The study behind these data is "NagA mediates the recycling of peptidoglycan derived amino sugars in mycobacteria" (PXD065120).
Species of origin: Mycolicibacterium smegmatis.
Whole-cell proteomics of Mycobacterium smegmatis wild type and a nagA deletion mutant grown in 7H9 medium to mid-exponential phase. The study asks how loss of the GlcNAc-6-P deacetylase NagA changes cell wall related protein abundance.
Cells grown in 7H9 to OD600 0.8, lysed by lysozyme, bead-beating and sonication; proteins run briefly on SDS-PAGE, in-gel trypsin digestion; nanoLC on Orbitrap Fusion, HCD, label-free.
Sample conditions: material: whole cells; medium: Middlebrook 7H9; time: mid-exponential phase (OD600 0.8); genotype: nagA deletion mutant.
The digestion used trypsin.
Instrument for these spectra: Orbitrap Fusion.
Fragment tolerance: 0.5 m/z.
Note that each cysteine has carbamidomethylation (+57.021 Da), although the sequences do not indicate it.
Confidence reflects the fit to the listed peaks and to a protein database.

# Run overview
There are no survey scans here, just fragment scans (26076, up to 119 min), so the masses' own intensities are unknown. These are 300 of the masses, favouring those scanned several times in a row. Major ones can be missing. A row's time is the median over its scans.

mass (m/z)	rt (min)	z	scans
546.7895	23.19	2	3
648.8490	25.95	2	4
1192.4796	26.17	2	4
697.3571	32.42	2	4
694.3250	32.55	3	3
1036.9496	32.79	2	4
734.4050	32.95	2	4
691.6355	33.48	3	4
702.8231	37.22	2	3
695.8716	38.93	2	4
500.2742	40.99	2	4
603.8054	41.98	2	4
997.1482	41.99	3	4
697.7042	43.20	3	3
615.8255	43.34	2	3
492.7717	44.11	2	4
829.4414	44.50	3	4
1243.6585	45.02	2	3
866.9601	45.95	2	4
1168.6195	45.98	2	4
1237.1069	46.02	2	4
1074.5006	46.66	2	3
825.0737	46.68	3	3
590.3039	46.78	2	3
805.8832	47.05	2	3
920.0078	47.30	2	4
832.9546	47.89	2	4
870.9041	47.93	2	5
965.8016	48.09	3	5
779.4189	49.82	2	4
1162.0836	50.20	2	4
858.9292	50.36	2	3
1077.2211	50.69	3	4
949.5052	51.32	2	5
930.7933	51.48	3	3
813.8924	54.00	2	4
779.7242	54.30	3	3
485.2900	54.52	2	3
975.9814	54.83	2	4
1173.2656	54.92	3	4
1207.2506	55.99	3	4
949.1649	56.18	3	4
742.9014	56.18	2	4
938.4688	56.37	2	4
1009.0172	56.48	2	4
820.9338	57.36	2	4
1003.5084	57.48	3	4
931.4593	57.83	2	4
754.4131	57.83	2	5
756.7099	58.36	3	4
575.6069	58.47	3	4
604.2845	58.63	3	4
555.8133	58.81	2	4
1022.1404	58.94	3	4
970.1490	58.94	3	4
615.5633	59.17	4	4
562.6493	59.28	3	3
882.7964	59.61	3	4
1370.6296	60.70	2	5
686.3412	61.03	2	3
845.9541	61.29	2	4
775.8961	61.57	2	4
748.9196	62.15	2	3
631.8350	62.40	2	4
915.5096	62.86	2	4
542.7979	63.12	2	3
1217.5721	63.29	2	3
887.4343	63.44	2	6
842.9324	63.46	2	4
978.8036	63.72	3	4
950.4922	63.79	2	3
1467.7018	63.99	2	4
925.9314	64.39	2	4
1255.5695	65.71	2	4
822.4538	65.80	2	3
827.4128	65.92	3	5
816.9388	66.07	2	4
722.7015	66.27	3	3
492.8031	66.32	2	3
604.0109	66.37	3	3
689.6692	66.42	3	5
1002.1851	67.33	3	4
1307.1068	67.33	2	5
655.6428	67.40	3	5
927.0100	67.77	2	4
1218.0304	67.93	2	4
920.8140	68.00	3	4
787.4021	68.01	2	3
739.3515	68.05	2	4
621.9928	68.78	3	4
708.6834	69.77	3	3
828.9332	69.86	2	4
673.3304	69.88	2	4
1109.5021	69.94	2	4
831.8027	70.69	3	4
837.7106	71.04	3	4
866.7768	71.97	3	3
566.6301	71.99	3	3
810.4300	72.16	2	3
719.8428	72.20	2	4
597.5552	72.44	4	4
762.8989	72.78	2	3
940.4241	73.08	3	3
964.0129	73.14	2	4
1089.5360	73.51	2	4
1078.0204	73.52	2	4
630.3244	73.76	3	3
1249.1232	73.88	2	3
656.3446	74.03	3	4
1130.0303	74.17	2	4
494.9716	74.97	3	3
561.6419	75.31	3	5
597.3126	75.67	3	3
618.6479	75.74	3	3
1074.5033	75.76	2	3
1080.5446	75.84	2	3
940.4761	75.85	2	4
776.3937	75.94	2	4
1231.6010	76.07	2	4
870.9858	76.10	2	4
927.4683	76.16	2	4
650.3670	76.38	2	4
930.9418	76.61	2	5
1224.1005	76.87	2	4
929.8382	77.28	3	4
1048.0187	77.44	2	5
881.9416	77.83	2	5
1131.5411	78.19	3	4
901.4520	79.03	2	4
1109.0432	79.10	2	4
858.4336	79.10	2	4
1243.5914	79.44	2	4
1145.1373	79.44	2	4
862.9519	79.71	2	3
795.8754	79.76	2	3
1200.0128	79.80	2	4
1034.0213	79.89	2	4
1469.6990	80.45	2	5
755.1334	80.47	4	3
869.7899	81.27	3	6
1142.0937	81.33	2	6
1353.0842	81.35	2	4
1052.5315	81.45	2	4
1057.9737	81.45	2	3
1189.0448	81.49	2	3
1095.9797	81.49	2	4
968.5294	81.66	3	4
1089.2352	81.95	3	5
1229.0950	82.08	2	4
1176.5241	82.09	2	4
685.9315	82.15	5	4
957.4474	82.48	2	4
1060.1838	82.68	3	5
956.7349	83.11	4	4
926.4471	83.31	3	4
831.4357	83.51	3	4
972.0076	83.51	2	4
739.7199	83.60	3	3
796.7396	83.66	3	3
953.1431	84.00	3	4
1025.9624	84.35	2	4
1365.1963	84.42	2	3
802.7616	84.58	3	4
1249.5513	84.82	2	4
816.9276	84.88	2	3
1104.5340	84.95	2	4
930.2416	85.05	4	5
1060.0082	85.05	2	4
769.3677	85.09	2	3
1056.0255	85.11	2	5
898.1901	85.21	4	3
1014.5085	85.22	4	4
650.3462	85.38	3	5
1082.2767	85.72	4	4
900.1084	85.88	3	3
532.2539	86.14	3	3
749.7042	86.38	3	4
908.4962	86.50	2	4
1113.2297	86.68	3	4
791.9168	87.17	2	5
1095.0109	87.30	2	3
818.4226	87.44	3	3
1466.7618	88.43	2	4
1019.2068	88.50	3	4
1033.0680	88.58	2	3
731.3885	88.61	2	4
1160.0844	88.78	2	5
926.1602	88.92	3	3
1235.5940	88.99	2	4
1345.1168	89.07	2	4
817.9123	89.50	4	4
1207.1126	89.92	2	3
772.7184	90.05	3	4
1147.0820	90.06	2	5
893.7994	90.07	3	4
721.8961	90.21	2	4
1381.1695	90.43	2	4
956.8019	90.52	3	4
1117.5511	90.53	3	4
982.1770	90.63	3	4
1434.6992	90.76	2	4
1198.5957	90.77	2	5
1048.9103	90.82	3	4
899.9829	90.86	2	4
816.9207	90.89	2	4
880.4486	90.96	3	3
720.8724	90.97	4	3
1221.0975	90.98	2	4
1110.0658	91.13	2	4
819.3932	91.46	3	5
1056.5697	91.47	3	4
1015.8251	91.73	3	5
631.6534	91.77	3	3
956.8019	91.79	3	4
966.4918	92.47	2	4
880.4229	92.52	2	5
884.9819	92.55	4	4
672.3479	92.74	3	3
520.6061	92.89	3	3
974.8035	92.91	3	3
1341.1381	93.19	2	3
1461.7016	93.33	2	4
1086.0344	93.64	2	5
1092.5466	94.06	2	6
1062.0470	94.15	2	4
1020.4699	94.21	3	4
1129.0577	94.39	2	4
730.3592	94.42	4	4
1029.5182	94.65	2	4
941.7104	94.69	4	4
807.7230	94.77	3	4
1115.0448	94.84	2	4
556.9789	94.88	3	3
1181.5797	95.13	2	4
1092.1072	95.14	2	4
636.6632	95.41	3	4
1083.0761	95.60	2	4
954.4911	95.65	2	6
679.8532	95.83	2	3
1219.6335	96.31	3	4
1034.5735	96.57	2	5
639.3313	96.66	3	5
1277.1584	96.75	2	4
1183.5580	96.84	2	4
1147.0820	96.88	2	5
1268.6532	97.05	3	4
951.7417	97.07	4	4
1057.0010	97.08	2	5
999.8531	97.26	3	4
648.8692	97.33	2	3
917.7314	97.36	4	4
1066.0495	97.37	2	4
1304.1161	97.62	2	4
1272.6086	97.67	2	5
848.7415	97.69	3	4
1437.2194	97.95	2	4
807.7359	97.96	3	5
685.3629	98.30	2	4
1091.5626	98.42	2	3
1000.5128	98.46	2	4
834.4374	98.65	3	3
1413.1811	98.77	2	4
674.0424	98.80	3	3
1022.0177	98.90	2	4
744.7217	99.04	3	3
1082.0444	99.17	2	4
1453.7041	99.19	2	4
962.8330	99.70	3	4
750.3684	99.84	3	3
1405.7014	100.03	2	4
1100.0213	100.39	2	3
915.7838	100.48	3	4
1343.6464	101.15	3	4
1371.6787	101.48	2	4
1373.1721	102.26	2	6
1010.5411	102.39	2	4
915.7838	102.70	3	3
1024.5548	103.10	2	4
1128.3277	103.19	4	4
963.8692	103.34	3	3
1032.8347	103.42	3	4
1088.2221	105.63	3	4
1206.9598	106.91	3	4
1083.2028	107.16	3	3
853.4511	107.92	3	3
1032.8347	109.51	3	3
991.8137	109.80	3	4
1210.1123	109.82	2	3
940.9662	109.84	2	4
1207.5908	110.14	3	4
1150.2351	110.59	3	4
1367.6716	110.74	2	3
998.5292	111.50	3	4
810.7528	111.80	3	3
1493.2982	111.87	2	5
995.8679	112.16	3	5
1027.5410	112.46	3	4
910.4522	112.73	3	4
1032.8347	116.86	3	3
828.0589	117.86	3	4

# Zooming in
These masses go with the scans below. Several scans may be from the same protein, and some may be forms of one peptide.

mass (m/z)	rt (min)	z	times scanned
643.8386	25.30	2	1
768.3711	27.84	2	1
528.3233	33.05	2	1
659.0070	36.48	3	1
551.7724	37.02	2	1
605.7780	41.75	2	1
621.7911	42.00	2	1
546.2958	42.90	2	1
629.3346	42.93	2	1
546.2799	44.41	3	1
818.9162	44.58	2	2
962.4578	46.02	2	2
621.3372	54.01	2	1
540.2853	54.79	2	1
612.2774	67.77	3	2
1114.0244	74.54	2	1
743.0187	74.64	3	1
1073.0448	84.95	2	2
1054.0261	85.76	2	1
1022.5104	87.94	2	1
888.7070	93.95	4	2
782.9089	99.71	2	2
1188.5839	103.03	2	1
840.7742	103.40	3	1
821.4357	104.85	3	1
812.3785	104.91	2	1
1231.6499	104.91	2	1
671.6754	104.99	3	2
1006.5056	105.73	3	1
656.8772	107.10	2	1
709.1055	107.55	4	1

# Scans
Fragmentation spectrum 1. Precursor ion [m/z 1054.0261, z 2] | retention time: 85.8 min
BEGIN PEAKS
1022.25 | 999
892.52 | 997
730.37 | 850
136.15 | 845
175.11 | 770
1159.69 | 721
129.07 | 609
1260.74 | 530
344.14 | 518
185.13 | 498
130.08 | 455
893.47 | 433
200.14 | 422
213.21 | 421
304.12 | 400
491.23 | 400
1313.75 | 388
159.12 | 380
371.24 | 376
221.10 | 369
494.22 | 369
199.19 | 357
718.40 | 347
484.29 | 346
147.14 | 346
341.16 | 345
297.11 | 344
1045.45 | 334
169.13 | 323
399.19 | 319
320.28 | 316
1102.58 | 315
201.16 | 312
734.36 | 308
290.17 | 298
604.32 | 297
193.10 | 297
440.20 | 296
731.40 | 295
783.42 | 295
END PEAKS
Matched peaks: [(129.07, "b2"), (136.15, "Imm-Y"), (147.14, "y1"), (341.16, "b4"), (440.20, "b5"), (494.22, "y4"), (734.36, "b7"), (892.52, "y8"), (893.47, "y8 isotope"), (1102.58, "y10"), (1159.69, "y11"), (1260.74, "y12")]
Likeliest peptide: GADPVM[Oxidation]M[Oxidation]LTGPIPATEYALK, very high

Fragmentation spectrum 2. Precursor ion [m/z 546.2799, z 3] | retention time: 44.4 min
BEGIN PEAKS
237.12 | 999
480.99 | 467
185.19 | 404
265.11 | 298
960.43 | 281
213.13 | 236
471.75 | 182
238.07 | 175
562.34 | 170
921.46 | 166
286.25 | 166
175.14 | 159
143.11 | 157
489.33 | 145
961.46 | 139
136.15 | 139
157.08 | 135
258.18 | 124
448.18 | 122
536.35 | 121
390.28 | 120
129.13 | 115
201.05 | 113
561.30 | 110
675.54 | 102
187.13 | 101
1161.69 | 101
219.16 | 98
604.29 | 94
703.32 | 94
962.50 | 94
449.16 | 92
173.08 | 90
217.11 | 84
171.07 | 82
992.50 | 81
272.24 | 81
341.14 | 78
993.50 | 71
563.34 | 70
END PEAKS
Matched peaks: [(129.13, "y1-H2O"), (136.15, "Imm-Y"), (237.12, "a2"), (265.11, "b2"), (390.28, "y3"), (471.75, "y8-H2O 2+"), (480.99, "y8 2+"), (489.33, "y4"), (536.35, "y9-H2O 2+"), (604.29, "y5"), (703.32, "y6"), (960.43, "y8"), (961.46, "y8 isotope")]
Likeliest peptide: TYVIAEPCVDVKDK, high

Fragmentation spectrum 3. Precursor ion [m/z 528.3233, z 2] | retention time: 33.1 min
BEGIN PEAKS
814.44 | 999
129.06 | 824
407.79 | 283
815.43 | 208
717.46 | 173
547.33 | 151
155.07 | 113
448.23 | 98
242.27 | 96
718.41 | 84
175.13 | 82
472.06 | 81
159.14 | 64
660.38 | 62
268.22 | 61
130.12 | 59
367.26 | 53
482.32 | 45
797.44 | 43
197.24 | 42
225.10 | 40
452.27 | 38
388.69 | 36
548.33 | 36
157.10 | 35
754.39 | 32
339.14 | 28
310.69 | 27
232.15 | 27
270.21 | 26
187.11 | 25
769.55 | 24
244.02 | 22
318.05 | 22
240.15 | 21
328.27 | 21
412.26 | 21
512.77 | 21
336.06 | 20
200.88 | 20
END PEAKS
Matched peaks: [(157.10, "y1-H2O"), (175.13, "y1"), (225.10, "b2-NH3"), (242.27, "b2"), (318.05, "y2-NH3"), (339.14, "b3"), (407.79, "y7 2+"), (448.23, "y3"), (472.06, "y8 2+"), (547.33, "y4"), (548.33, "y4 isotope"), (660.38, "y5"), (717.46, "y6"), (718.41, "y6 isotope"), (797.44, "y7-NH3"), (814.44, "y7"), (815.43, "y7 isotope")]
Likeliest peptide: LKPGIVLCR, very high

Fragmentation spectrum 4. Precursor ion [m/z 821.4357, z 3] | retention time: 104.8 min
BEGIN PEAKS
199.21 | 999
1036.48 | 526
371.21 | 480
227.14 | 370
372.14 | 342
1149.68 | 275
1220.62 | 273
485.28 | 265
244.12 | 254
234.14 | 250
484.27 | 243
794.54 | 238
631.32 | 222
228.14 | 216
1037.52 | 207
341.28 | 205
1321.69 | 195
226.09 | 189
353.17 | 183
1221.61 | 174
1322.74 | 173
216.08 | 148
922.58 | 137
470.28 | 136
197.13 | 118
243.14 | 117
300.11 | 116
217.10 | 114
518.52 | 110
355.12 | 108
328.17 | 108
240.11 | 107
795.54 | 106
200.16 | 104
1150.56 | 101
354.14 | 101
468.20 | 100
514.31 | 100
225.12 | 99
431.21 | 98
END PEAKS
Matched peaks: [(199.21, "a2"), (216.08, "y2-H2O"), (227.14, "b2"), (234.14, "y2"), (341.28, "b3"), (353.17, "y3-H2O"), (371.21, "y3"), (470.28, "b4"), (484.27, "y4"), (631.32, "y5"), (794.54, "y6 or b7-H2O"), (922.58, "y7"), (1036.48, "y8"), (1037.52, "y8 isotope"), (1149.68, "y9"), (1150.56, "y9 isotope"), (1220.62, "y10"), (1221.61, "y10 isotope"), (1321.69, "y11"), (1322.74, "y11 isotope")]
Likeliest peptide: LLNEQLTSELTAINQYFLHSK, very high

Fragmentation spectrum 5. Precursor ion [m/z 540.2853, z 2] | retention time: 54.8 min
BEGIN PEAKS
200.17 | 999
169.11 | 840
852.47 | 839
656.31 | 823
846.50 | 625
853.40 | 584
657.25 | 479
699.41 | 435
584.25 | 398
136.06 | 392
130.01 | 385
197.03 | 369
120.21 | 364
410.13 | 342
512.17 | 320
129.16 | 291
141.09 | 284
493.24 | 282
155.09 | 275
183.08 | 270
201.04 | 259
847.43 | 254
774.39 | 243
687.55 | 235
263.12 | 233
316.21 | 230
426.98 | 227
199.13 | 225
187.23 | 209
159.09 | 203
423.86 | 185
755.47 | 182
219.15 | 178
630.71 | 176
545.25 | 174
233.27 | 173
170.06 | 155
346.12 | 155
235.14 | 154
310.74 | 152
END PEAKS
Matched peaks: [(120.21, "Imm-F"), (136.06, "Imm-Y"), (200.17, "a2"), (346.12, "y3"), (426.98, "y7 2+"), (493.24, "y4"), (656.31, "y5"), (755.47, "y6"), (774.39, "b7-NH3"), (852.47, "y7"), (853.40, "y7 isotope")]
Likeliest peptide: NLPVYFGNR, very high

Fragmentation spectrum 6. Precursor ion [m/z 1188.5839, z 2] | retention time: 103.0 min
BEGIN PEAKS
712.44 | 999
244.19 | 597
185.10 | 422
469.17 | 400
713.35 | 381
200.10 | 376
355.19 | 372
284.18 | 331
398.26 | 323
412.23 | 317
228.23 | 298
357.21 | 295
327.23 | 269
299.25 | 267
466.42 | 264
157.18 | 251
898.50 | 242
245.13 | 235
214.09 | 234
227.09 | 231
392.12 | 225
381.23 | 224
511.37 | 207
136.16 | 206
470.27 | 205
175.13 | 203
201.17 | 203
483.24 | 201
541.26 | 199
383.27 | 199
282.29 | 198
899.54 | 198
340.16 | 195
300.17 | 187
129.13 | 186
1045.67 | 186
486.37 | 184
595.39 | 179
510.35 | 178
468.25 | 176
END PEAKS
Matched peaks: [(129.13, "y1-H2O"), (157.18, "a2"), (185.10, "b2"), (227.09, "y2-NH3"), (244.19, "y2"), (284.18, "b3"), (355.19, "y3-H2O"), (381.23, "b4-NH3"), (398.26, "b4"), (468.25, "y4-H2O"), (486.37, "y4"), (511.37, "b5"), (712.44, "y6"), (713.35, "y6 isotope"), (898.50, "y8"), (1045.67, "y9")]
Likeliest peptide: ALVNLEAEGADTFFGEPELEPK, high

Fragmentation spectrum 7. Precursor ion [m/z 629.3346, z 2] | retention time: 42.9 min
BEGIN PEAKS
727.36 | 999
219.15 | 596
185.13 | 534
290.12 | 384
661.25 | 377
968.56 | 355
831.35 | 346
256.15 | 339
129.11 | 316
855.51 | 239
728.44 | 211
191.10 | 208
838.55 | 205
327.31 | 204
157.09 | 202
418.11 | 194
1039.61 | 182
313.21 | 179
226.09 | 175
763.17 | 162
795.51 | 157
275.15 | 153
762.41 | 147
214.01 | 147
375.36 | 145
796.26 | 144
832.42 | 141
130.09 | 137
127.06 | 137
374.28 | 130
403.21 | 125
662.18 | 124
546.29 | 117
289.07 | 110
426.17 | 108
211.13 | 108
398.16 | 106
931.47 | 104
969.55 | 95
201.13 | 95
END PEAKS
Matched peaks: [(157.09, "y1-H2O"), (191.10, "a2"), (201.13, "b2-H2O"), (219.15, "b2"), (289.07, "y3"), (290.12, "b3"), (403.21, "b4"), (418.11, "y4"), (727.36, "y7"), (728.44, "y7 isotope"), (838.55, "y8-NH3"), (855.51, "y8"), (968.56, "y9"), (969.55, "b9"), (1039.61, "y10")]
Likeliest peptide: M[Oxidation]AALQPLVEGGR, very high

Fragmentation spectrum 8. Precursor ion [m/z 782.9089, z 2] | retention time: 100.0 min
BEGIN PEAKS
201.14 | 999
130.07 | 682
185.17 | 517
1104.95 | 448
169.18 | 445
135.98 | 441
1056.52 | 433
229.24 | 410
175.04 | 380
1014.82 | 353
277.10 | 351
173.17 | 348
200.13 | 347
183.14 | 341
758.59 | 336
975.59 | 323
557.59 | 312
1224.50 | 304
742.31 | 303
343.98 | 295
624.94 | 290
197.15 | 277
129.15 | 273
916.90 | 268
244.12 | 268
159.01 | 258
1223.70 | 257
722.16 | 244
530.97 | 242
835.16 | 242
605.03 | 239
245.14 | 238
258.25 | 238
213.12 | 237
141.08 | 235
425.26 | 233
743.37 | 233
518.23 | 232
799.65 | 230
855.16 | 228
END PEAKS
Matched peaks: [(129.15, "y1-H2O"), (201.14, "a2"), (229.24, "b2"), (258.25, "y2-H2O"), (518.23, "y4"), (1223.70, "y11")]
Likeliest peptide: LDIGSAEFITELEK, high

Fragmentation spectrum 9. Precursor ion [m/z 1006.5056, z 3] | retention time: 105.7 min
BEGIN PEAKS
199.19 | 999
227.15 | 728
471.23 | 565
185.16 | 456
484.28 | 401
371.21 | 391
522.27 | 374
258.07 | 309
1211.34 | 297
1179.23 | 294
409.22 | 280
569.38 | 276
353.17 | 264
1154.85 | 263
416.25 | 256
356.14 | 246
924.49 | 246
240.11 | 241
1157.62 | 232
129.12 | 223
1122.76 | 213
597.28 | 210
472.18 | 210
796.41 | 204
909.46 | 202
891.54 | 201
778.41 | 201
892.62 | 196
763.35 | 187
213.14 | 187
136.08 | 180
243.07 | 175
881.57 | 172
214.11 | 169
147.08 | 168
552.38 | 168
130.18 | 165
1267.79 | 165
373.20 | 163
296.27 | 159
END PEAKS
Matched peaks: [(129.12, "y1-H2O"), (136.08, "Imm-Y"), (147.08, "y1"), (199.19, "a2"), (227.15, "b2"), (356.14, "b3"), (409.22, "y3"), (484.28, "b4"), (522.27, "y4"), (569.38, "a5"), (597.28, "b5"), (763.35, "y6"), (891.54, "y7"), (1154.85, "y19 2+"), (1211.34, "y20 2+"), (1267.79, "y21 2+")]
Likeliest peptide: LLEQILADEETHIDYLETQLQLM[Oxidation]DK, very high

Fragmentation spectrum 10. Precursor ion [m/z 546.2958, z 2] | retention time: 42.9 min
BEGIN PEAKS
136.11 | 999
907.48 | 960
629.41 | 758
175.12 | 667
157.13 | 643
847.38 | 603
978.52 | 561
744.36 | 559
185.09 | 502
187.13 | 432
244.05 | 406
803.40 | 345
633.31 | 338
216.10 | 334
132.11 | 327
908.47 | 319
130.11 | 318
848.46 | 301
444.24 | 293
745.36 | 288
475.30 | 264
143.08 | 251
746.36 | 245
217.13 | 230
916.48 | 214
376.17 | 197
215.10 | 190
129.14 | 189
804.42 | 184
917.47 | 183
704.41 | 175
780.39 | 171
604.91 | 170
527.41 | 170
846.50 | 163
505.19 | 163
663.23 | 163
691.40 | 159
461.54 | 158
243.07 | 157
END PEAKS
Matched peaks: [(136.11, "Imm-Y"), (157.13, "a2 or y1-H2O"), (175.12, "y1"), (185.09, "b2"), (444.24, "y4"), (629.41, "y6"), (744.36, "y7"), (745.36, "y7 isotope"), (907.48, "y8"), (908.47, "y8 isotope"), (978.52, "y9")]
Likeliest peptide: IAYDGQGLVR, very high

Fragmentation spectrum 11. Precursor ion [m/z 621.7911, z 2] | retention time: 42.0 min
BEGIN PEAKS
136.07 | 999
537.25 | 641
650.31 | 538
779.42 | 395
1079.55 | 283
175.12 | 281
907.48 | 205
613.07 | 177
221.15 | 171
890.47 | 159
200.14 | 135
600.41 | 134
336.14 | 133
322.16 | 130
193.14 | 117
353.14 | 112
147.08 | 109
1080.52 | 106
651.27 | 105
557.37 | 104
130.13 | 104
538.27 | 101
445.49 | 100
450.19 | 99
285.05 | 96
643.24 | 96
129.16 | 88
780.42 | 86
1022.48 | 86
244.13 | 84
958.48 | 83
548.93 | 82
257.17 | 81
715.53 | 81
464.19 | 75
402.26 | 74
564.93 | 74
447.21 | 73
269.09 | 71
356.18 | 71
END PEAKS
Matched peaks: [(175.12, "y1"), (193.14, "a2"), (221.15, "b2"), (322.16, "y2"), (336.14, "b3"), (447.21, "b4-NH3"), (450.19, "y3"), (464.19, "b4"), (537.25, "y4"), (538.27, "y4 isotope"), (613.07, "precursor-H2O 2+"), (650.31, "y5"), (651.27, "y5 isotope"), (779.42, "y6"), (780.42, "y6 isotope"), (890.47, "y7-NH3"), (907.48, "y7"), (1022.48, "y8"), (1079.55, "y9"), (1080.52, "y9 isotope")]
Likeliest peptide: YGDQEISQFR, very high

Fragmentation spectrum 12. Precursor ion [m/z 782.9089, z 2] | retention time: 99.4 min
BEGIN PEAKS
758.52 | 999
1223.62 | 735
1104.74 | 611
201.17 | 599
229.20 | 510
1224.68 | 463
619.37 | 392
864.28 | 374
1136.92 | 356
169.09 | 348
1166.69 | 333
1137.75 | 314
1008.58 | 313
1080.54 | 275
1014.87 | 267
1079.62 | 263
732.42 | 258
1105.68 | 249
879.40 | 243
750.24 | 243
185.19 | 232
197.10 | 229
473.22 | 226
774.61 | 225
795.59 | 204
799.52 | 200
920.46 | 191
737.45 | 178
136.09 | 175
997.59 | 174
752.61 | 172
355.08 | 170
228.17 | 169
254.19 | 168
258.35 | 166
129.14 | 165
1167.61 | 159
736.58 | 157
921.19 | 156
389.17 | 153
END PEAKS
Matched peaks: [(129.14, "y1-H2O"), (201.17, "a2"), (229.20, "b2"), (389.17, "y3"), (619.37, "y5"), (732.42, "y6"), (879.40, "y7"), (1008.58, "y8"), (1079.62, "y9"), (1166.69, "y10"), (1167.61, "y10 isotope"), (1223.62, "y11"), (1224.68, "y11 isotope")]
Likeliest peptide: LDIGSAEFITELEK, very high

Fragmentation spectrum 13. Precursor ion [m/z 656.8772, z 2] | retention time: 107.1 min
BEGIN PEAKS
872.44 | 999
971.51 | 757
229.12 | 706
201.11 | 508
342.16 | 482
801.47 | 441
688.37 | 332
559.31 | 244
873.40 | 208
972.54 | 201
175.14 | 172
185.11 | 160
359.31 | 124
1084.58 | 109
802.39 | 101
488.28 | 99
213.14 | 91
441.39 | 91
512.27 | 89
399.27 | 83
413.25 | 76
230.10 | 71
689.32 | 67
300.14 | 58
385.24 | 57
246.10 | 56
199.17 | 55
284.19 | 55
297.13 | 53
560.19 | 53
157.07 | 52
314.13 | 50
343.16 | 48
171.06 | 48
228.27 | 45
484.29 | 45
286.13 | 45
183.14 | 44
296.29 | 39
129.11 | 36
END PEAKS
Matched peaks: [(157.07, "y1-H2O"), (175.14, "y1"), (201.11, "a2"), (228.27, "y2-H2O"), (229.12, "b2"), (246.10, "y2"), (314.13, "a3"), (342.16, "b3"), (359.31, "y3"), (413.25, "a4"), (441.39, "b4"), (484.29, "a5"), (488.28, "y4"), (512.27, "b5"), (559.31, "y5"), (560.19, "y5 isotope"), (688.37, "y6"), (689.32, "y6 isotope"), (801.47, "y7"), (802.39, "y7 isotope"), (872.44, "y8"), (873.40, "y8 isotope"), (971.51, "y9"), (972.54, "y9 isotope"), (1084.58, "y10")]
Likeliest peptide: DLIVAIEAELAR, very high

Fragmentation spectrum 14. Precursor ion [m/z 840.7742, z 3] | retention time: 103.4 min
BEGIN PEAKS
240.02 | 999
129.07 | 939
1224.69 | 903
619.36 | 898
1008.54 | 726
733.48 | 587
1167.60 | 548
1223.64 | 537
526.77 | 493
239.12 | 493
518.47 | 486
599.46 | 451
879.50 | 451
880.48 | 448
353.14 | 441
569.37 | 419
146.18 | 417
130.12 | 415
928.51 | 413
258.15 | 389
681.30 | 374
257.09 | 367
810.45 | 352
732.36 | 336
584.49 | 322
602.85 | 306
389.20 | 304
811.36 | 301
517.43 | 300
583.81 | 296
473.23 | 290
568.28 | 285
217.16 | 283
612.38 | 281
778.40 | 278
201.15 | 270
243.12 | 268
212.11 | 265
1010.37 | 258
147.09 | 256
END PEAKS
Relative to scan 12, this peptide measures about 955.50 Da heavier. The peaks in common include that scan's y3, y5, y6, y7, y8 and y11.
Matched peaks: [(129.07, "y1-H2O or b2 2+"), (147.09, "y1"), (239.12, "b2-H2O"), (257.09, "b2"), (389.20, "y3"), (518.47, "y4"), (568.28, "b5-H2O"), (583.81, "y10 2+ or b10-H2O 2+"), (612.38, "y11 2+"), (619.36, "y5"), (732.36, "y6"), (810.45, "b7-H2O"), (879.50, "y7"), (1008.54, "y8"), (1167.60, "b10-NH3"), (1223.64, "y11")]
Likeliest peptide: QQLSELEKLDIGSAEFITELEK, high

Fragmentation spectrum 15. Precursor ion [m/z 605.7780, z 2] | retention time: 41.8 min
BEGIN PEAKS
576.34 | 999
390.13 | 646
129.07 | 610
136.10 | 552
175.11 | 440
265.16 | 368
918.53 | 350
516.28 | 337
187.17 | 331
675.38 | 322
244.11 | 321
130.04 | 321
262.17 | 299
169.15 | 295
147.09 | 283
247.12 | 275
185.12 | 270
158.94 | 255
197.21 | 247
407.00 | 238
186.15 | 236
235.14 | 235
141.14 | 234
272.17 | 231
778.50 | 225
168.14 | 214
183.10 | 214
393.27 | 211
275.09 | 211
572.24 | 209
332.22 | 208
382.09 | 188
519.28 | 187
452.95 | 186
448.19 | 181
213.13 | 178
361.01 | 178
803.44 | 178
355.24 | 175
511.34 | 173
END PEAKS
Matched peaks: [(136.10, "Imm-Y"), (175.11, "y1"), (244.11, "y2-H2O"), (262.17, "y2"), (265.16, "a2"), (275.09, "b2-H2O"), (390.13, "b3-H2O or y3"), (393.27, "y6-H2O 2+"), (519.28, "b4-NH3"), (576.34, "y4"), (675.38, "y5"), (803.44, "y6"), (918.53, "y7")]
Likeliest peptide: EYDQVWQSR, very high

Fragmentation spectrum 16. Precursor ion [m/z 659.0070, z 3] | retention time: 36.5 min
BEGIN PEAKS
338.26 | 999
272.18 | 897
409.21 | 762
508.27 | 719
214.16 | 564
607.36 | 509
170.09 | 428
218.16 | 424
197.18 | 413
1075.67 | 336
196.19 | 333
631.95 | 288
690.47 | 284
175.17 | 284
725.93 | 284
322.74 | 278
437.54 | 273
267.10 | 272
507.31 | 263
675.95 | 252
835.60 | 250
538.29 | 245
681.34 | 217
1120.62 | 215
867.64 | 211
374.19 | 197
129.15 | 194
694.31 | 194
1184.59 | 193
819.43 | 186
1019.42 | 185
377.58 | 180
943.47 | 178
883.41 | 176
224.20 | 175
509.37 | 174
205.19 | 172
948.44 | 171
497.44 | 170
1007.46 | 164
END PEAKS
Matched peaks: [(175.17, "y1"), (205.19, "y3 2+"), (214.16, "a2"), (224.20, "b2-H2O"), (272.18, "y2"), (338.26, "y8 3+ or b3-NH3"), (409.21, "y3"), (508.27, "y4"), (509.37, "y4 isotope"), (607.36, "y5"), (675.95, "b12-H2O 2+"), (725.93, "y12 2+"), (867.64, "y15 2+"), (883.41, "y7"), (1184.59, "y10")]
Likeliest peptide: QLLAVHETAEEM[Oxidation]VVHPR, very high

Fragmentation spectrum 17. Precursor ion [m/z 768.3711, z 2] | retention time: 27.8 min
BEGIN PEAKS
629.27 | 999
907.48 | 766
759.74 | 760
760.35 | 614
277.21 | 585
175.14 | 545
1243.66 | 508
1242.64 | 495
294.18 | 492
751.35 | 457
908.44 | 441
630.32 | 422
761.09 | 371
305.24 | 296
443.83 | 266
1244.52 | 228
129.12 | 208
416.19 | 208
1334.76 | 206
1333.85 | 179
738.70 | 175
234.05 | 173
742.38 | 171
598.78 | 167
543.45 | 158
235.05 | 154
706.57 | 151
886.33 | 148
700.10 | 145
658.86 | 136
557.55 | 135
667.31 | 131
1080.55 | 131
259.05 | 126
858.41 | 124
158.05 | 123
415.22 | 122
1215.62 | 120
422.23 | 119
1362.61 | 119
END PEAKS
Compared with scan 11, this peptide measures about 293.16 Da heavier. Shared peaks include scan 11's y1 and y7. Moved by the same mass: that scan's b3 to 629.27 (b5 here).
Matched peaks: [(158.05, "y1-NH3"), (175.14, "y1"), (277.21, "b2-NH3"), (294.18, "b2"), (305.24, "y2-NH3"), (443.83, "b7 2+"), (629.27, "b5"), (630.32, "b5 isotope"), (700.10, "y11 2+"), (759.74, "precursor-H2O 2+"), (760.35, "precursor-NH3 2+"), (858.41, "a7"), (886.33, "b7"), (907.48, "y7"), (908.44, "y7 isotope"), (1242.64, "y10")]
Likeliest peptide: HRYGDQEISQFR, very high

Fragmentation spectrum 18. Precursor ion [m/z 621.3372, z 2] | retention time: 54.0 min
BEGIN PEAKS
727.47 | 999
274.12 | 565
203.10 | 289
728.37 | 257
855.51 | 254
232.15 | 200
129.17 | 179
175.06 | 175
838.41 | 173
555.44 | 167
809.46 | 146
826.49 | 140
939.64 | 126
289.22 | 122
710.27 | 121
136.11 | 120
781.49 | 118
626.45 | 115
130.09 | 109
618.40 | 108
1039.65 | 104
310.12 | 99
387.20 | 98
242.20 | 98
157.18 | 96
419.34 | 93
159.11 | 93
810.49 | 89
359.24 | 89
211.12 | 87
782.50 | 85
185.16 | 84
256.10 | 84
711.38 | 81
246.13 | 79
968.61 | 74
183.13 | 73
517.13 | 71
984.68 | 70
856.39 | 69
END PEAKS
Relative to scan 7, the neutral mass is about 15.99 Da lighter. Recurring here: that scan's y3, y7, y8, y9 and y10. Shifted by that mass: scan 7's b2 to 203.10, b3 to 274.12, b4 to 387.20.
Matched peaks: [(157.18, "y1-H2O"), (175.06, "a2 or y1"), (185.16, "b2-H2O"), (203.10, "b2"), (232.15, "y2"), (246.13, "a3"), (256.10, "b3-H2O"), (274.12, "b3"), (289.22, "y3"), (359.24, "a4"), (387.20, "b4"), (517.13, "y5"), (727.47, "y7"), (728.37, "y7 isotope"), (838.41, "y8-NH3"), (855.51, "y8"), (856.39, "y8 isotope"), (968.61, "y9"), (1039.65, "y10")]
Likeliest peptide: MAALQPLVEGGR, very high

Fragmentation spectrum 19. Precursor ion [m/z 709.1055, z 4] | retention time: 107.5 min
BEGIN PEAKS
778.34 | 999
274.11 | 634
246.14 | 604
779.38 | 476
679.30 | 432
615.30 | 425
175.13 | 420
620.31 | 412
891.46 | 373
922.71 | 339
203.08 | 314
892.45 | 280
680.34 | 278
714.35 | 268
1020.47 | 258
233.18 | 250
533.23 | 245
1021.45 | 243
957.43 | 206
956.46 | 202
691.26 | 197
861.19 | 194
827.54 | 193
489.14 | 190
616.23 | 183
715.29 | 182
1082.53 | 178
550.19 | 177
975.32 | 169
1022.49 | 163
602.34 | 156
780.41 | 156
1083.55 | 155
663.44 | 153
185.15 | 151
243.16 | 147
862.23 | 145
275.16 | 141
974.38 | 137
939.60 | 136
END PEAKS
Matched peaks: [(175.13, "y1"), (233.18, "a2"), (243.16, "b2-H2O"), (246.14, "y2"), (533.23, "y5"), (602.34, "y6-H2O"), (615.30, "b15 3+"), (620.31, "y6"), (663.44, "b11 2+"), (691.26, "y7"), (714.35, "a6"), (778.34, "y8"), (779.38, "y8 isotope"), (891.46, "y9"), (922.71, "b15 2+"), (1082.53, "b9"), (1083.55, "b9 isotope")]
Likeliest peptide: FLTDQHNLIKDLFEEVLSASGDDAR, high

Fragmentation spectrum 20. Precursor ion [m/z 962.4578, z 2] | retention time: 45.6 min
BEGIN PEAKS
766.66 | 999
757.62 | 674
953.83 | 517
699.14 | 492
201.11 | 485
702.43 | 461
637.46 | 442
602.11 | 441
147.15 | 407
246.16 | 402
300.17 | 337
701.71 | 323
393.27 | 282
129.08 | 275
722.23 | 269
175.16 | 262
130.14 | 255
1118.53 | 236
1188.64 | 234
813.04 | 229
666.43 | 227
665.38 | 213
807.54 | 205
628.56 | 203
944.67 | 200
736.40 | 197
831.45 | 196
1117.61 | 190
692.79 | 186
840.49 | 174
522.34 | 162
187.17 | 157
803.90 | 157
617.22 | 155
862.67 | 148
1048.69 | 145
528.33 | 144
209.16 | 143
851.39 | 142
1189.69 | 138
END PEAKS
Matched peaks: [(129.08, "y1-H2O"), (147.15, "y1"), (201.11, "b2"), (246.16, "y2"), (300.17, "b3"), (393.27, "y3"), (522.34, "y4"), (528.33, "b5"), (602.11, "b11 2+"), (637.46, "b12 2+"), (665.38, "b6"), (699.14, "y12 2+"), (736.40, "b7"), (766.66, "b14 2+"), (803.90, "y14-H2O 2+"), (807.54, "b8"), (813.04, "y14 2+"), (851.39, "y7"), (862.67, "y15 2+"), (953.83, "precursor-H2O 2+"), (1117.61, "y9"), (1188.64, "y10"), (1189.69, "y10 isotope")]
Likeliest peptide: EAVLDHAAHEEAEEFVK, very high

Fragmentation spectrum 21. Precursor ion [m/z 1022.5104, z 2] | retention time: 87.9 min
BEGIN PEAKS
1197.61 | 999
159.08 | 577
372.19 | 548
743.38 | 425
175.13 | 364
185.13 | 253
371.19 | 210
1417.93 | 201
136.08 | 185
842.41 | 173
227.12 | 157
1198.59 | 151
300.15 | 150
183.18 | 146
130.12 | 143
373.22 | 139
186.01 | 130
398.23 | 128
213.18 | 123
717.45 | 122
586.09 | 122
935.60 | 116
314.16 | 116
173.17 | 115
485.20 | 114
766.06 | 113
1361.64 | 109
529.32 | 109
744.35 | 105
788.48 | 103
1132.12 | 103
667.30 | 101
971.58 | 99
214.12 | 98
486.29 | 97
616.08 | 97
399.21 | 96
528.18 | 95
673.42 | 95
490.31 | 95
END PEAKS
Matched peaks: [(136.08, "Imm-Y"), (159.08, "Imm-W"), (175.13, "y1"), (371.19, "y3-H2O"), (372.19, "b3"), (373.22, "b3 isotope"), (485.20, "b4"), (490.31, "y4"), (528.18, "a5"), (667.30, "b7-NH3"), (743.38, "y7"), (744.35, "y7 isotope"), (842.41, "y8"), (971.58, "y9"), (1197.61, "y11"), (1198.59, "y11 isotope")]
Likeliest peptide: NAWLAAGYPEEVPGVTVDR, very high

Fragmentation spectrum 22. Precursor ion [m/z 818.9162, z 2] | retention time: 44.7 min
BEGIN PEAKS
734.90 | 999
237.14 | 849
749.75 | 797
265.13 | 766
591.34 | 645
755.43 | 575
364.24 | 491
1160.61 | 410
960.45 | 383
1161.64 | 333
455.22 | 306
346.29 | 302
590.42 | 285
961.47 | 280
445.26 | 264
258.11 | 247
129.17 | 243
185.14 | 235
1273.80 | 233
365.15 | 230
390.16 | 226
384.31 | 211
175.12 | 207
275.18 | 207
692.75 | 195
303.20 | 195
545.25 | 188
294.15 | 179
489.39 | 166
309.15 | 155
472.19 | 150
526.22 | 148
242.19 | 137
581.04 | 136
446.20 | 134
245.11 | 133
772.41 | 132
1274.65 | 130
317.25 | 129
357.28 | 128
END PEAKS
The same neutral mass as scan 2, at another charge and at about the same time. The peaks in common include scan 2's b2, y3, y4 and y8.
Matched peaks: [(129.17, "y1-H2O"), (237.14, "a2"), (245.11, "y2-NH3"), (265.13, "b2"), (346.29, "b3-H2O"), (364.24, "b3"), (390.16, "y3"), (489.39, "y4"), (545.25, "y9 2+"), (581.04, "y10 2+"), (960.45, "y8"), (961.47, "y8 isotope"), (1160.61, "y10"), (1161.64, "y10 isotope"), (1273.80, "y11"), (1274.65, "y11 isotope")]
Likeliest peptide: TYVIAEPCVDVKDK, very high

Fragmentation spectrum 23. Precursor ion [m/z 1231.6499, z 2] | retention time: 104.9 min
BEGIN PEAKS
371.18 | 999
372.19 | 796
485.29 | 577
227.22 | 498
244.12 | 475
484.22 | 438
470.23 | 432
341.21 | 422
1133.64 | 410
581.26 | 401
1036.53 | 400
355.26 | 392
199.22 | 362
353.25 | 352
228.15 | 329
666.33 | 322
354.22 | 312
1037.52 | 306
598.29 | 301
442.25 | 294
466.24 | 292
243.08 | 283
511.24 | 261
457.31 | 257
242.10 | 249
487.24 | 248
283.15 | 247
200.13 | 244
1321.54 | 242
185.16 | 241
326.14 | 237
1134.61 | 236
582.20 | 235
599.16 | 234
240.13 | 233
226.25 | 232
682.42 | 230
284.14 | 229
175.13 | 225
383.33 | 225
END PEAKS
Same neutral mass as scan 4, in a different charge state and at about the same time. Recurring here: scan 4's b2, b3, b4, y3, y4, y8 and y11.
Matched peaks: [(199.22, "a2"), (227.22, "b2"), (341.21, "b3"), (371.18, "y3"), (442.25, "a4"), (466.24, "y4-H2O"), (470.23, "b4"), (484.22, "y4"), (581.26, "b5-NH3"), (598.29, "b5"), (1036.53, "y8"), (1037.52, "y8 isotope"), (1321.54, "y11")]
Likeliest peptide: LLNEQLTSELTAINQYFLHSK, high

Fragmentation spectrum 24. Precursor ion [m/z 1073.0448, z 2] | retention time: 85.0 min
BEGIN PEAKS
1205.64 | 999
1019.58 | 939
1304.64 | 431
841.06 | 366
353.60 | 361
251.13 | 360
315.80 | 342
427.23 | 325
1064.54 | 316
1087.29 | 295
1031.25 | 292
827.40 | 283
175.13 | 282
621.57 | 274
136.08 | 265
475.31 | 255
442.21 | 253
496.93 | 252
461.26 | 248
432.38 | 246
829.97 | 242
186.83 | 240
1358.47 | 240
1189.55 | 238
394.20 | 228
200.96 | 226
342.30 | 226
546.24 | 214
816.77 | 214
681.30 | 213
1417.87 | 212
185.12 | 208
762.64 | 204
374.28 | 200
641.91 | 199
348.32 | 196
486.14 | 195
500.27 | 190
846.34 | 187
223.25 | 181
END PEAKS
Matched peaks: [(175.13, "y1"), (185.12, "b2"), (374.28, "y3"), (475.31, "y4"), (546.24, "y5"), (1019.58, "y10"), (1205.64, "y12"), (1304.64, "y13"), (1417.87, "y14")]
Likeliest peptide: LAEDEAVIVADGPFTAATAQR, high

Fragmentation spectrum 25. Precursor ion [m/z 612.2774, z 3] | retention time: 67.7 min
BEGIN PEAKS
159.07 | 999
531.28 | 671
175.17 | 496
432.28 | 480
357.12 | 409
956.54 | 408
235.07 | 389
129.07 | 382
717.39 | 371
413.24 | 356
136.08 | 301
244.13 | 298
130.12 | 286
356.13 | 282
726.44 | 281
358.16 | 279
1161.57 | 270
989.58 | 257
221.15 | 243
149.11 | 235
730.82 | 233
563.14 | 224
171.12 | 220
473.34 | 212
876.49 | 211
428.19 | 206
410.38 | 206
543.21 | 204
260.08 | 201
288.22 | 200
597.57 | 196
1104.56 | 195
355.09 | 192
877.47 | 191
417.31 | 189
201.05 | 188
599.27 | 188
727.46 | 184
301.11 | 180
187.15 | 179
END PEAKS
Matched peaks: [(159.07, "Imm-W"), (175.17, "y1"), (260.08, "b2"), (357.12, "b3-H2O"), (413.24, "y3"), (428.19, "y7 2+"), (726.44, "y6"), (730.82, "y12 2+"), (956.54, "y8")]
Likeliest peptide: MQDNWGFTELAEHTR, very high

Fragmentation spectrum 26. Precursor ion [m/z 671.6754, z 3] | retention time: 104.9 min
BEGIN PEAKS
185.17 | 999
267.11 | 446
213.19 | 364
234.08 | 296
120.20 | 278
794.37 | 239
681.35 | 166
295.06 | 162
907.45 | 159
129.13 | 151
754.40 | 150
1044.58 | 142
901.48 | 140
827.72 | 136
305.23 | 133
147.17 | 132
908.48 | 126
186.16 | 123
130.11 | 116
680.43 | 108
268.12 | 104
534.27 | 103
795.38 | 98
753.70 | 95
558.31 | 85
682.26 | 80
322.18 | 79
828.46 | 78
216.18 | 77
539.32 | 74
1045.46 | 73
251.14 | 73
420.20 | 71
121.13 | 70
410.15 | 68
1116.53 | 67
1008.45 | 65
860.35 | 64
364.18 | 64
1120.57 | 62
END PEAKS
Matched peaks: [(120.20, "Imm-F"), (129.13, "y1-H2O"), (147.17, "y1"), (185.17, "a2"), (213.19, "b2"), (216.18, "y2-H2O"), (234.08, "y2"), (305.23, "y3"), (420.20, "y4"), (534.27, "y5"), (558.31, "y10 2+"), (680.43, "y12 2+"), (681.35, "y6"), (682.26, "y6 isotope"), (753.70, "y13 2+"), (794.37, "y7"), (795.38, "y7 isotope"), (827.72, "y14 2+"), (907.45, "y8"), (1044.58, "y9"), (1045.46, "y9 isotope")]
Likeliest peptide: LVFFFDEAHLLFNDASK, very high

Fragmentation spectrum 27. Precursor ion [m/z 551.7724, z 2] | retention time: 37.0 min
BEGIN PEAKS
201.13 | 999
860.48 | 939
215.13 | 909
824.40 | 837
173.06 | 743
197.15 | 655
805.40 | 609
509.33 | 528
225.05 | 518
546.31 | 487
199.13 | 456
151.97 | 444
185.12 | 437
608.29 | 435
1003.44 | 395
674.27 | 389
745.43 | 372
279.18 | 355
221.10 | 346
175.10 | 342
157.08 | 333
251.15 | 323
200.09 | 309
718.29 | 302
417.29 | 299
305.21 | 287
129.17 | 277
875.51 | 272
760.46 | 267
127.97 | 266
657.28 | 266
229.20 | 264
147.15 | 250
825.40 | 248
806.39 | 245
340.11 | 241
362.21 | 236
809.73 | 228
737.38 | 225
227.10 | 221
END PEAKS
Matched peaks: [(157.08, "y1-H2O"), (175.10, "y1"), (215.13, "a2"), (340.11, "b3-H2O"), (417.29, "y3"), (546.31, "y4"), (657.28, "y5-NH3"), (674.27, "y5"), (745.43, "y6"), (860.48, "y7")]
Likeliest peptide: ELDAQELER, very high

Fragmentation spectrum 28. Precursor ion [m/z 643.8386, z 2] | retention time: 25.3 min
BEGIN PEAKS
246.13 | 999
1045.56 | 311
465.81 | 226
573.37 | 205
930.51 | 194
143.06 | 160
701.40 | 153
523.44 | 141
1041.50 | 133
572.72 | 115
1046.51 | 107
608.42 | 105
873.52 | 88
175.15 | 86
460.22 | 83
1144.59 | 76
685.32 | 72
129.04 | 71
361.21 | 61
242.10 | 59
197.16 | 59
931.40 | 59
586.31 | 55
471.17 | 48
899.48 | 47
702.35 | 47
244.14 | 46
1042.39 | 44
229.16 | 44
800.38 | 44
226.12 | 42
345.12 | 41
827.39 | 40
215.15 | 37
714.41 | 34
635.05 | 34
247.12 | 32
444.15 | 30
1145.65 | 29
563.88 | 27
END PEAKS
Matched peaks: [(143.06, "b2"), (175.15, "y1"), (229.16, "y2-NH3"), (242.10, "b3"), (246.13, "y2"), (361.21, "y3"), (460.22, "y4"), (465.81, "y9 2+"), (471.17, "b6"), (523.44, "y10 2+"), (563.88, "y11-H2O 2+"), (572.72, "y11 2+"), (573.37, "y5"), (586.31, "b7"), (608.42, "y12 2+"), (635.05, "precursor-H2O 2+"), (701.40, "y6"), (702.35, "y6 isotope"), (714.41, "b8"), (827.39, "b9"), (873.52, "y8"), (930.51, "y9"), (931.40, "y9 isotope"), (1041.50, "b11"), (1042.39, "b11 isotope"), (1045.56, "y10"), (1046.51, "y10 isotope"), (1144.59, "y11"), (1145.65, "y11 isotope")]
Likeliest peptide: AAVDGGDKIVDAR, very high

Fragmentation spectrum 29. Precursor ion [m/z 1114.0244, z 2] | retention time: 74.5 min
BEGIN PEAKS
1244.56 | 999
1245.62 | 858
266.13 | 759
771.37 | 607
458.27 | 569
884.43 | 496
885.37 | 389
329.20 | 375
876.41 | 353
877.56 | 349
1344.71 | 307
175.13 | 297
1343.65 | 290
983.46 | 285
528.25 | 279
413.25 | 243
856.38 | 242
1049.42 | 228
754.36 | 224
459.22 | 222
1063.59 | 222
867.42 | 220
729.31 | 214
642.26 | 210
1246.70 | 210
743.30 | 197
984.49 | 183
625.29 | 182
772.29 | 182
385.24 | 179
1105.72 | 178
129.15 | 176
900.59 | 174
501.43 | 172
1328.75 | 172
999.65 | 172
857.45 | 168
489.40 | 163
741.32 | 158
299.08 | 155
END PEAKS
Matched peaks: [(129.15, "b2"), (175.13, "y1"), (266.13, "b3"), (329.20, "y3"), (385.24, "a4"), (413.25, "b4"), (458.27, "y4"), (459.22, "y4 isotope"), (528.25, "b5"), (625.29, "b6-NH3"), (642.26, "b6"), (729.31, "y7"), (743.30, "a7"), (754.36, "b7-NH3"), (771.37, "b7"), (772.29, "b7 isotope"), (856.38, "a8"), (867.42, "b8-NH3"), (876.41, "y8"), (884.43, "b8"), (983.46, "b9"), (984.49, "b9 isotope"), (1063.59, "b10-NH3"), (1244.56, "y12"), (1245.62, "y12 isotope"), (1343.65, "y13"), (1344.71, "y13 isotope")]
Likeliest peptide: AGHFDNEIVPVGDFGVDEGPR, very high

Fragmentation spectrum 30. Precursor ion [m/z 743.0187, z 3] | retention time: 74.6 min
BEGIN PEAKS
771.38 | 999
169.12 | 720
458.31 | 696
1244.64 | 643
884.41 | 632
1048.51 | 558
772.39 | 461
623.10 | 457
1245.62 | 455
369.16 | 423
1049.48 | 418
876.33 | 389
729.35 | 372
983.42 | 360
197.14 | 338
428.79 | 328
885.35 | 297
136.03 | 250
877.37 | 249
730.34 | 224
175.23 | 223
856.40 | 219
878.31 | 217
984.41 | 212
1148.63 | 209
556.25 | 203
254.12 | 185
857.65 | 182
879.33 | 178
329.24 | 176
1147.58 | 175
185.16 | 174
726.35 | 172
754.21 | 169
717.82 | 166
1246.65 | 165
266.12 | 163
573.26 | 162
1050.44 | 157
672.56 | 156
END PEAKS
The same neutral mass as scan 29, in a different charge state and at about the same time. Shared peaks include scan 29's b8, b9, y1, y3, y4, y7, y8 and y12.
Matched peaks: [(175.23, "y1"), (254.12, "y2-H2O"), (266.12, "b3"), (329.24, "y3"), (458.31, "y4"), (556.25, "y5-NH3"), (573.26, "y5"), (623.10, "y12 2+"), (672.56, "y13 2+"), (729.35, "y7"), (730.34, "y7 isotope"), (771.38, "b7"), (772.39, "b7 isotope"), (856.40, "a8"), (876.33, "y8"), (877.37, "y8 isotope"), (884.41, "b8"), (885.35, "b8 isotope"), (983.42, "b9"), (984.41, "b9 isotope"), (1048.51, "y10"), (1049.48, "y10 isotope"), (1147.58, "y11"), (1244.64, "y12"), (1245.62, "y12 isotope")]
Likeliest peptide: AGHFDNEIVPVGDFGVDEGPR, very high

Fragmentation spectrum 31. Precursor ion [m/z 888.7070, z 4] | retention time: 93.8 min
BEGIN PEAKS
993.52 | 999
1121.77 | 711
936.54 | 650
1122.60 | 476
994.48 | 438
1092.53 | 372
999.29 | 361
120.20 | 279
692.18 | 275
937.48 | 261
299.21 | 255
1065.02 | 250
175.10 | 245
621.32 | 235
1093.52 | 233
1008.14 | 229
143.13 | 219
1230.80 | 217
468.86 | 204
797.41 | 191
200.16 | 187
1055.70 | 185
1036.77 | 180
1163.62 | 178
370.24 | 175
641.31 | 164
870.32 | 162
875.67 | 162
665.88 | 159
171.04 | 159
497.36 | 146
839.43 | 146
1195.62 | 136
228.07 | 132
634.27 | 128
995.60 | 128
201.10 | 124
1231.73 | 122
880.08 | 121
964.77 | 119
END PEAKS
Matched peaks: [(120.20, "Imm-F"), (143.13, "a2"), (171.04, "b2"), (175.10, "y1"), (299.21, "b3"), (370.24, "b4"), (468.86, "y8 2+"), (497.36, "y9 2+"), (621.32, "y5"), (641.31, "b7"), (797.41, "b24 3+ or a9"), (839.43, "y7"), (936.54, "y8"), (937.48, "y8 isotope"), (964.77, "b20 2+"), (993.52, "y9"), (994.48, "y9 isotope"), (999.29, "b21-H2O 2+"), (1008.14, "b21 2+"), (1055.70, "b22-H2O 2+ or y31-H2O 3+"), (1065.02, "b22 2+"), (1092.53, "y10"), (1093.52, "y10 isotope"), (1121.77, "b23 2+"), (1163.62, "y11"), (1230.80, "b25 2+")]
Likeliest peptide: AVQAAEAIAPTRPHAGVESASLNFAVGPFASMLDR, very high

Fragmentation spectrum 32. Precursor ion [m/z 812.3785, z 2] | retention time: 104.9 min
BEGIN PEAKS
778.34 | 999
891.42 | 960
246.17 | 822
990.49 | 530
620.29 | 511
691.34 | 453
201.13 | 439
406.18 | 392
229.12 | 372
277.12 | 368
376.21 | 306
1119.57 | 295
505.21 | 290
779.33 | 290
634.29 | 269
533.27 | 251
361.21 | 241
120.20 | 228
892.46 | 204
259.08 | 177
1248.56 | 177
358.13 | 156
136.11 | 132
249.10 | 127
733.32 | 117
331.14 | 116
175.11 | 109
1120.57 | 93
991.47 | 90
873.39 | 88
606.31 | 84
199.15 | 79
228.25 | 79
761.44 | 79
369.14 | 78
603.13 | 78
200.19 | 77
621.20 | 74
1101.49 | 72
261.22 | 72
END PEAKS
Relative to scan 19, this peptide measures about 1209.65 Da lighter. The peaks in common include scan 19's y1, y2, y5, y6, y7, y8 and y9.
Matched peaks: [(120.20, "Imm-F"), (175.11, "y1"), (201.13, "a2"), (228.25, "y2-H2O"), (229.12, "b2"), (246.17, "y2"), (358.13, "b3-H2O"), (361.21, "y3"), (376.21, "b3"), (505.21, "b4"), (533.27, "y5"), (603.13, "y6-NH3"), (606.31, "a5"), (620.29, "y6"), (621.20, "y6 isotope"), (634.29, "b5"), (691.34, "y7"), (733.32, "b6"), (761.44, "y8-NH3"), (778.34, "y8"), (779.33, "y8 isotope"), (873.39, "y9-H2O"), (891.42, "y9"), (892.46, "y9 isotope"), (990.49, "y10"), (991.47, "y10 isotope"), (1101.49, "y11-H2O"), (1119.57, "y11"), (1120.57, "y11 isotope"), (1248.56, "y12")]
Likeliest peptide: DLFEEVLSASGDDAR, very high

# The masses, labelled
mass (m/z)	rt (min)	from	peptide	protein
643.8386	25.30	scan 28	AAVDGGDKIVDAR	Hemerythrin HHE cation binding region (A0QV17)
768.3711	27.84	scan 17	HRYGDQEISQFR	Acetyl-CoA acetyltransferase (A0R4Z5)
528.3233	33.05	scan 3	LKPGIVLCR	bfr
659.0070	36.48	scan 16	QLLAVHETAEEM[Oxidation]VVHPR	Hemerythrin HHE cation binding region (A0QV17)
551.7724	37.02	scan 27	ELDAQELER	Hemerythrin HHE cation binding region (A0QV17)
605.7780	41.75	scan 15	EYDQVWQSR	cpfC
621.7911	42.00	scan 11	YGDQEISQFR	Acetyl-CoA acetyltransferase (A0R4Z5)
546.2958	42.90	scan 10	IAYDGQGLVR	PfkB (I7FQH6)
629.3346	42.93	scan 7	M[Oxidation]AALQPLVEGGR	Acetyl-CoA acetyltransferase (A0R4Z5)
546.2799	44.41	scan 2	TYVIAEPCVDVKDK	Ferredoxin (A0R2I1)
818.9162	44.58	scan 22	TYVIAEPCVDVKDK	Ferredoxin (A0R2I1)
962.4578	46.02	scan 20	EAVLDHAAHEEAEEFVK	Hemerythrin HHE cation binding region (A0QV17)
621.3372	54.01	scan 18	MAALQPLVEGGR	Acetyl-CoA acetyltransferase (A0R4Z5)
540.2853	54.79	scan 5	NLPVYFGNR	cpfC
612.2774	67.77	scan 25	MQDNWGFTELAEHTR	bfr
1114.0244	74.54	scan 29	AGHFDNEIVPVGDFGVDEGPR	Acetyl-CoA acetyltransferase (A0R4Z5)
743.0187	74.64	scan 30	AGHFDNEIVPVGDFGVDEGPR	Acetyl-CoA acetyltransferase (A0R4Z5)
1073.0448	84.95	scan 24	LAEDEAVIVADGPFTAATAQR	PfkB (I7FQH6)
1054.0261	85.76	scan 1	GADPVM[Oxidation]M[Oxidation]LTGPIPATEYALK	Acetyl-CoA acetyltransferase (A0R4Z5)
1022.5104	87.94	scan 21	NAWLAAGYPEEVPGVTVDR	Acetyl-CoA acetyltransferase (A0R4Z5)
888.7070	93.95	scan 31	AVQAAEAIAPTRPHAGVESASLNFAVGPFASMLDR	Hemerythrin HHE cation binding region (A0QV17)
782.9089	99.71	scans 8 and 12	LDIGSAEFITELEK	Hemerythrin HHE cation binding region (A0QV17)
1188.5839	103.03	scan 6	ALVNLEAEGADTFFGEPELEPK	ATP/GTP-binding site motif A (I7G5W6)
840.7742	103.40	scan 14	QQLSELEKLDIGSAEFITELEK	Hemerythrin HHE cation binding region (A0QV17)
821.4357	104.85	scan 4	LLNEQLTSELTAINQYFLHSK	bfr
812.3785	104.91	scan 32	DLFEEVLSASGDDAR	Hemerythrin HHE cation binding region (A0QV17)
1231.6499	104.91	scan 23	LLNEQLTSELTAINQYFLHSK	bfr
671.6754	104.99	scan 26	LVFFFDEAHLLFNDASK	ATP/GTP-binding site motif A (I7G5W6)
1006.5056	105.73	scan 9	LLEQILADEETHIDYLETQLQLM[Oxidation]DK	bfr
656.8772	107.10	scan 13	DLIVAIEAELAR	cpfC
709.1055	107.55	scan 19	FLTDQHNLIKDLFEEVLSASGDDAR	Hemerythrin HHE cation binding region (A0QV17)

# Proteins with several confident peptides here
- Scans 1, 7, 11, 17, 18, 21, 29 and 30: 6 peptides of Acetyl-CoA acetyltransferase (MSMEG_6008, A0R4Z5). These scans cover residues 69-87, 148-159, 192-212, 219-230 and 272-291 of its 382 residues.
- Scans 3, 4, 9, 23 and 25: 4 peptides of Bacterioferritin (bfr, I7G9Y1). These scans cover residues 10-45, 101-109 and 119-143 of its 161 residues.
- Scans 5, 13 and 15: 3 peptides of Coproporphyrin III ferrochelatase (cpfC, A0QX29). These scans cover residues 60-71, 75-83 and 215-223 of its 340 residues.
- Scans 6 and 26: 2 peptides of ATP/GTP-binding site motif A (MSMEI_4606, I7G5W6). These scans cover residues 299-320 and 374-390 of its 609 residues.
- Scans 8, 12, 14, 16, 19, 20, 27, 28, 31 and 32: 9 peptides of Hemerythrin HHE cation binding region (MSMEG_2415, A0QV17). These scans cover residues 19-43, 52-68, 71-83, 92-113, 116-132, 136-144 and 148-182 of its 192 residues.
- Scans 10 and 24: 2 peptides of PfkB (MSMEI_4529, I7FQH6). These scans cover residues 184-193 and 219-239 of its 324 residues.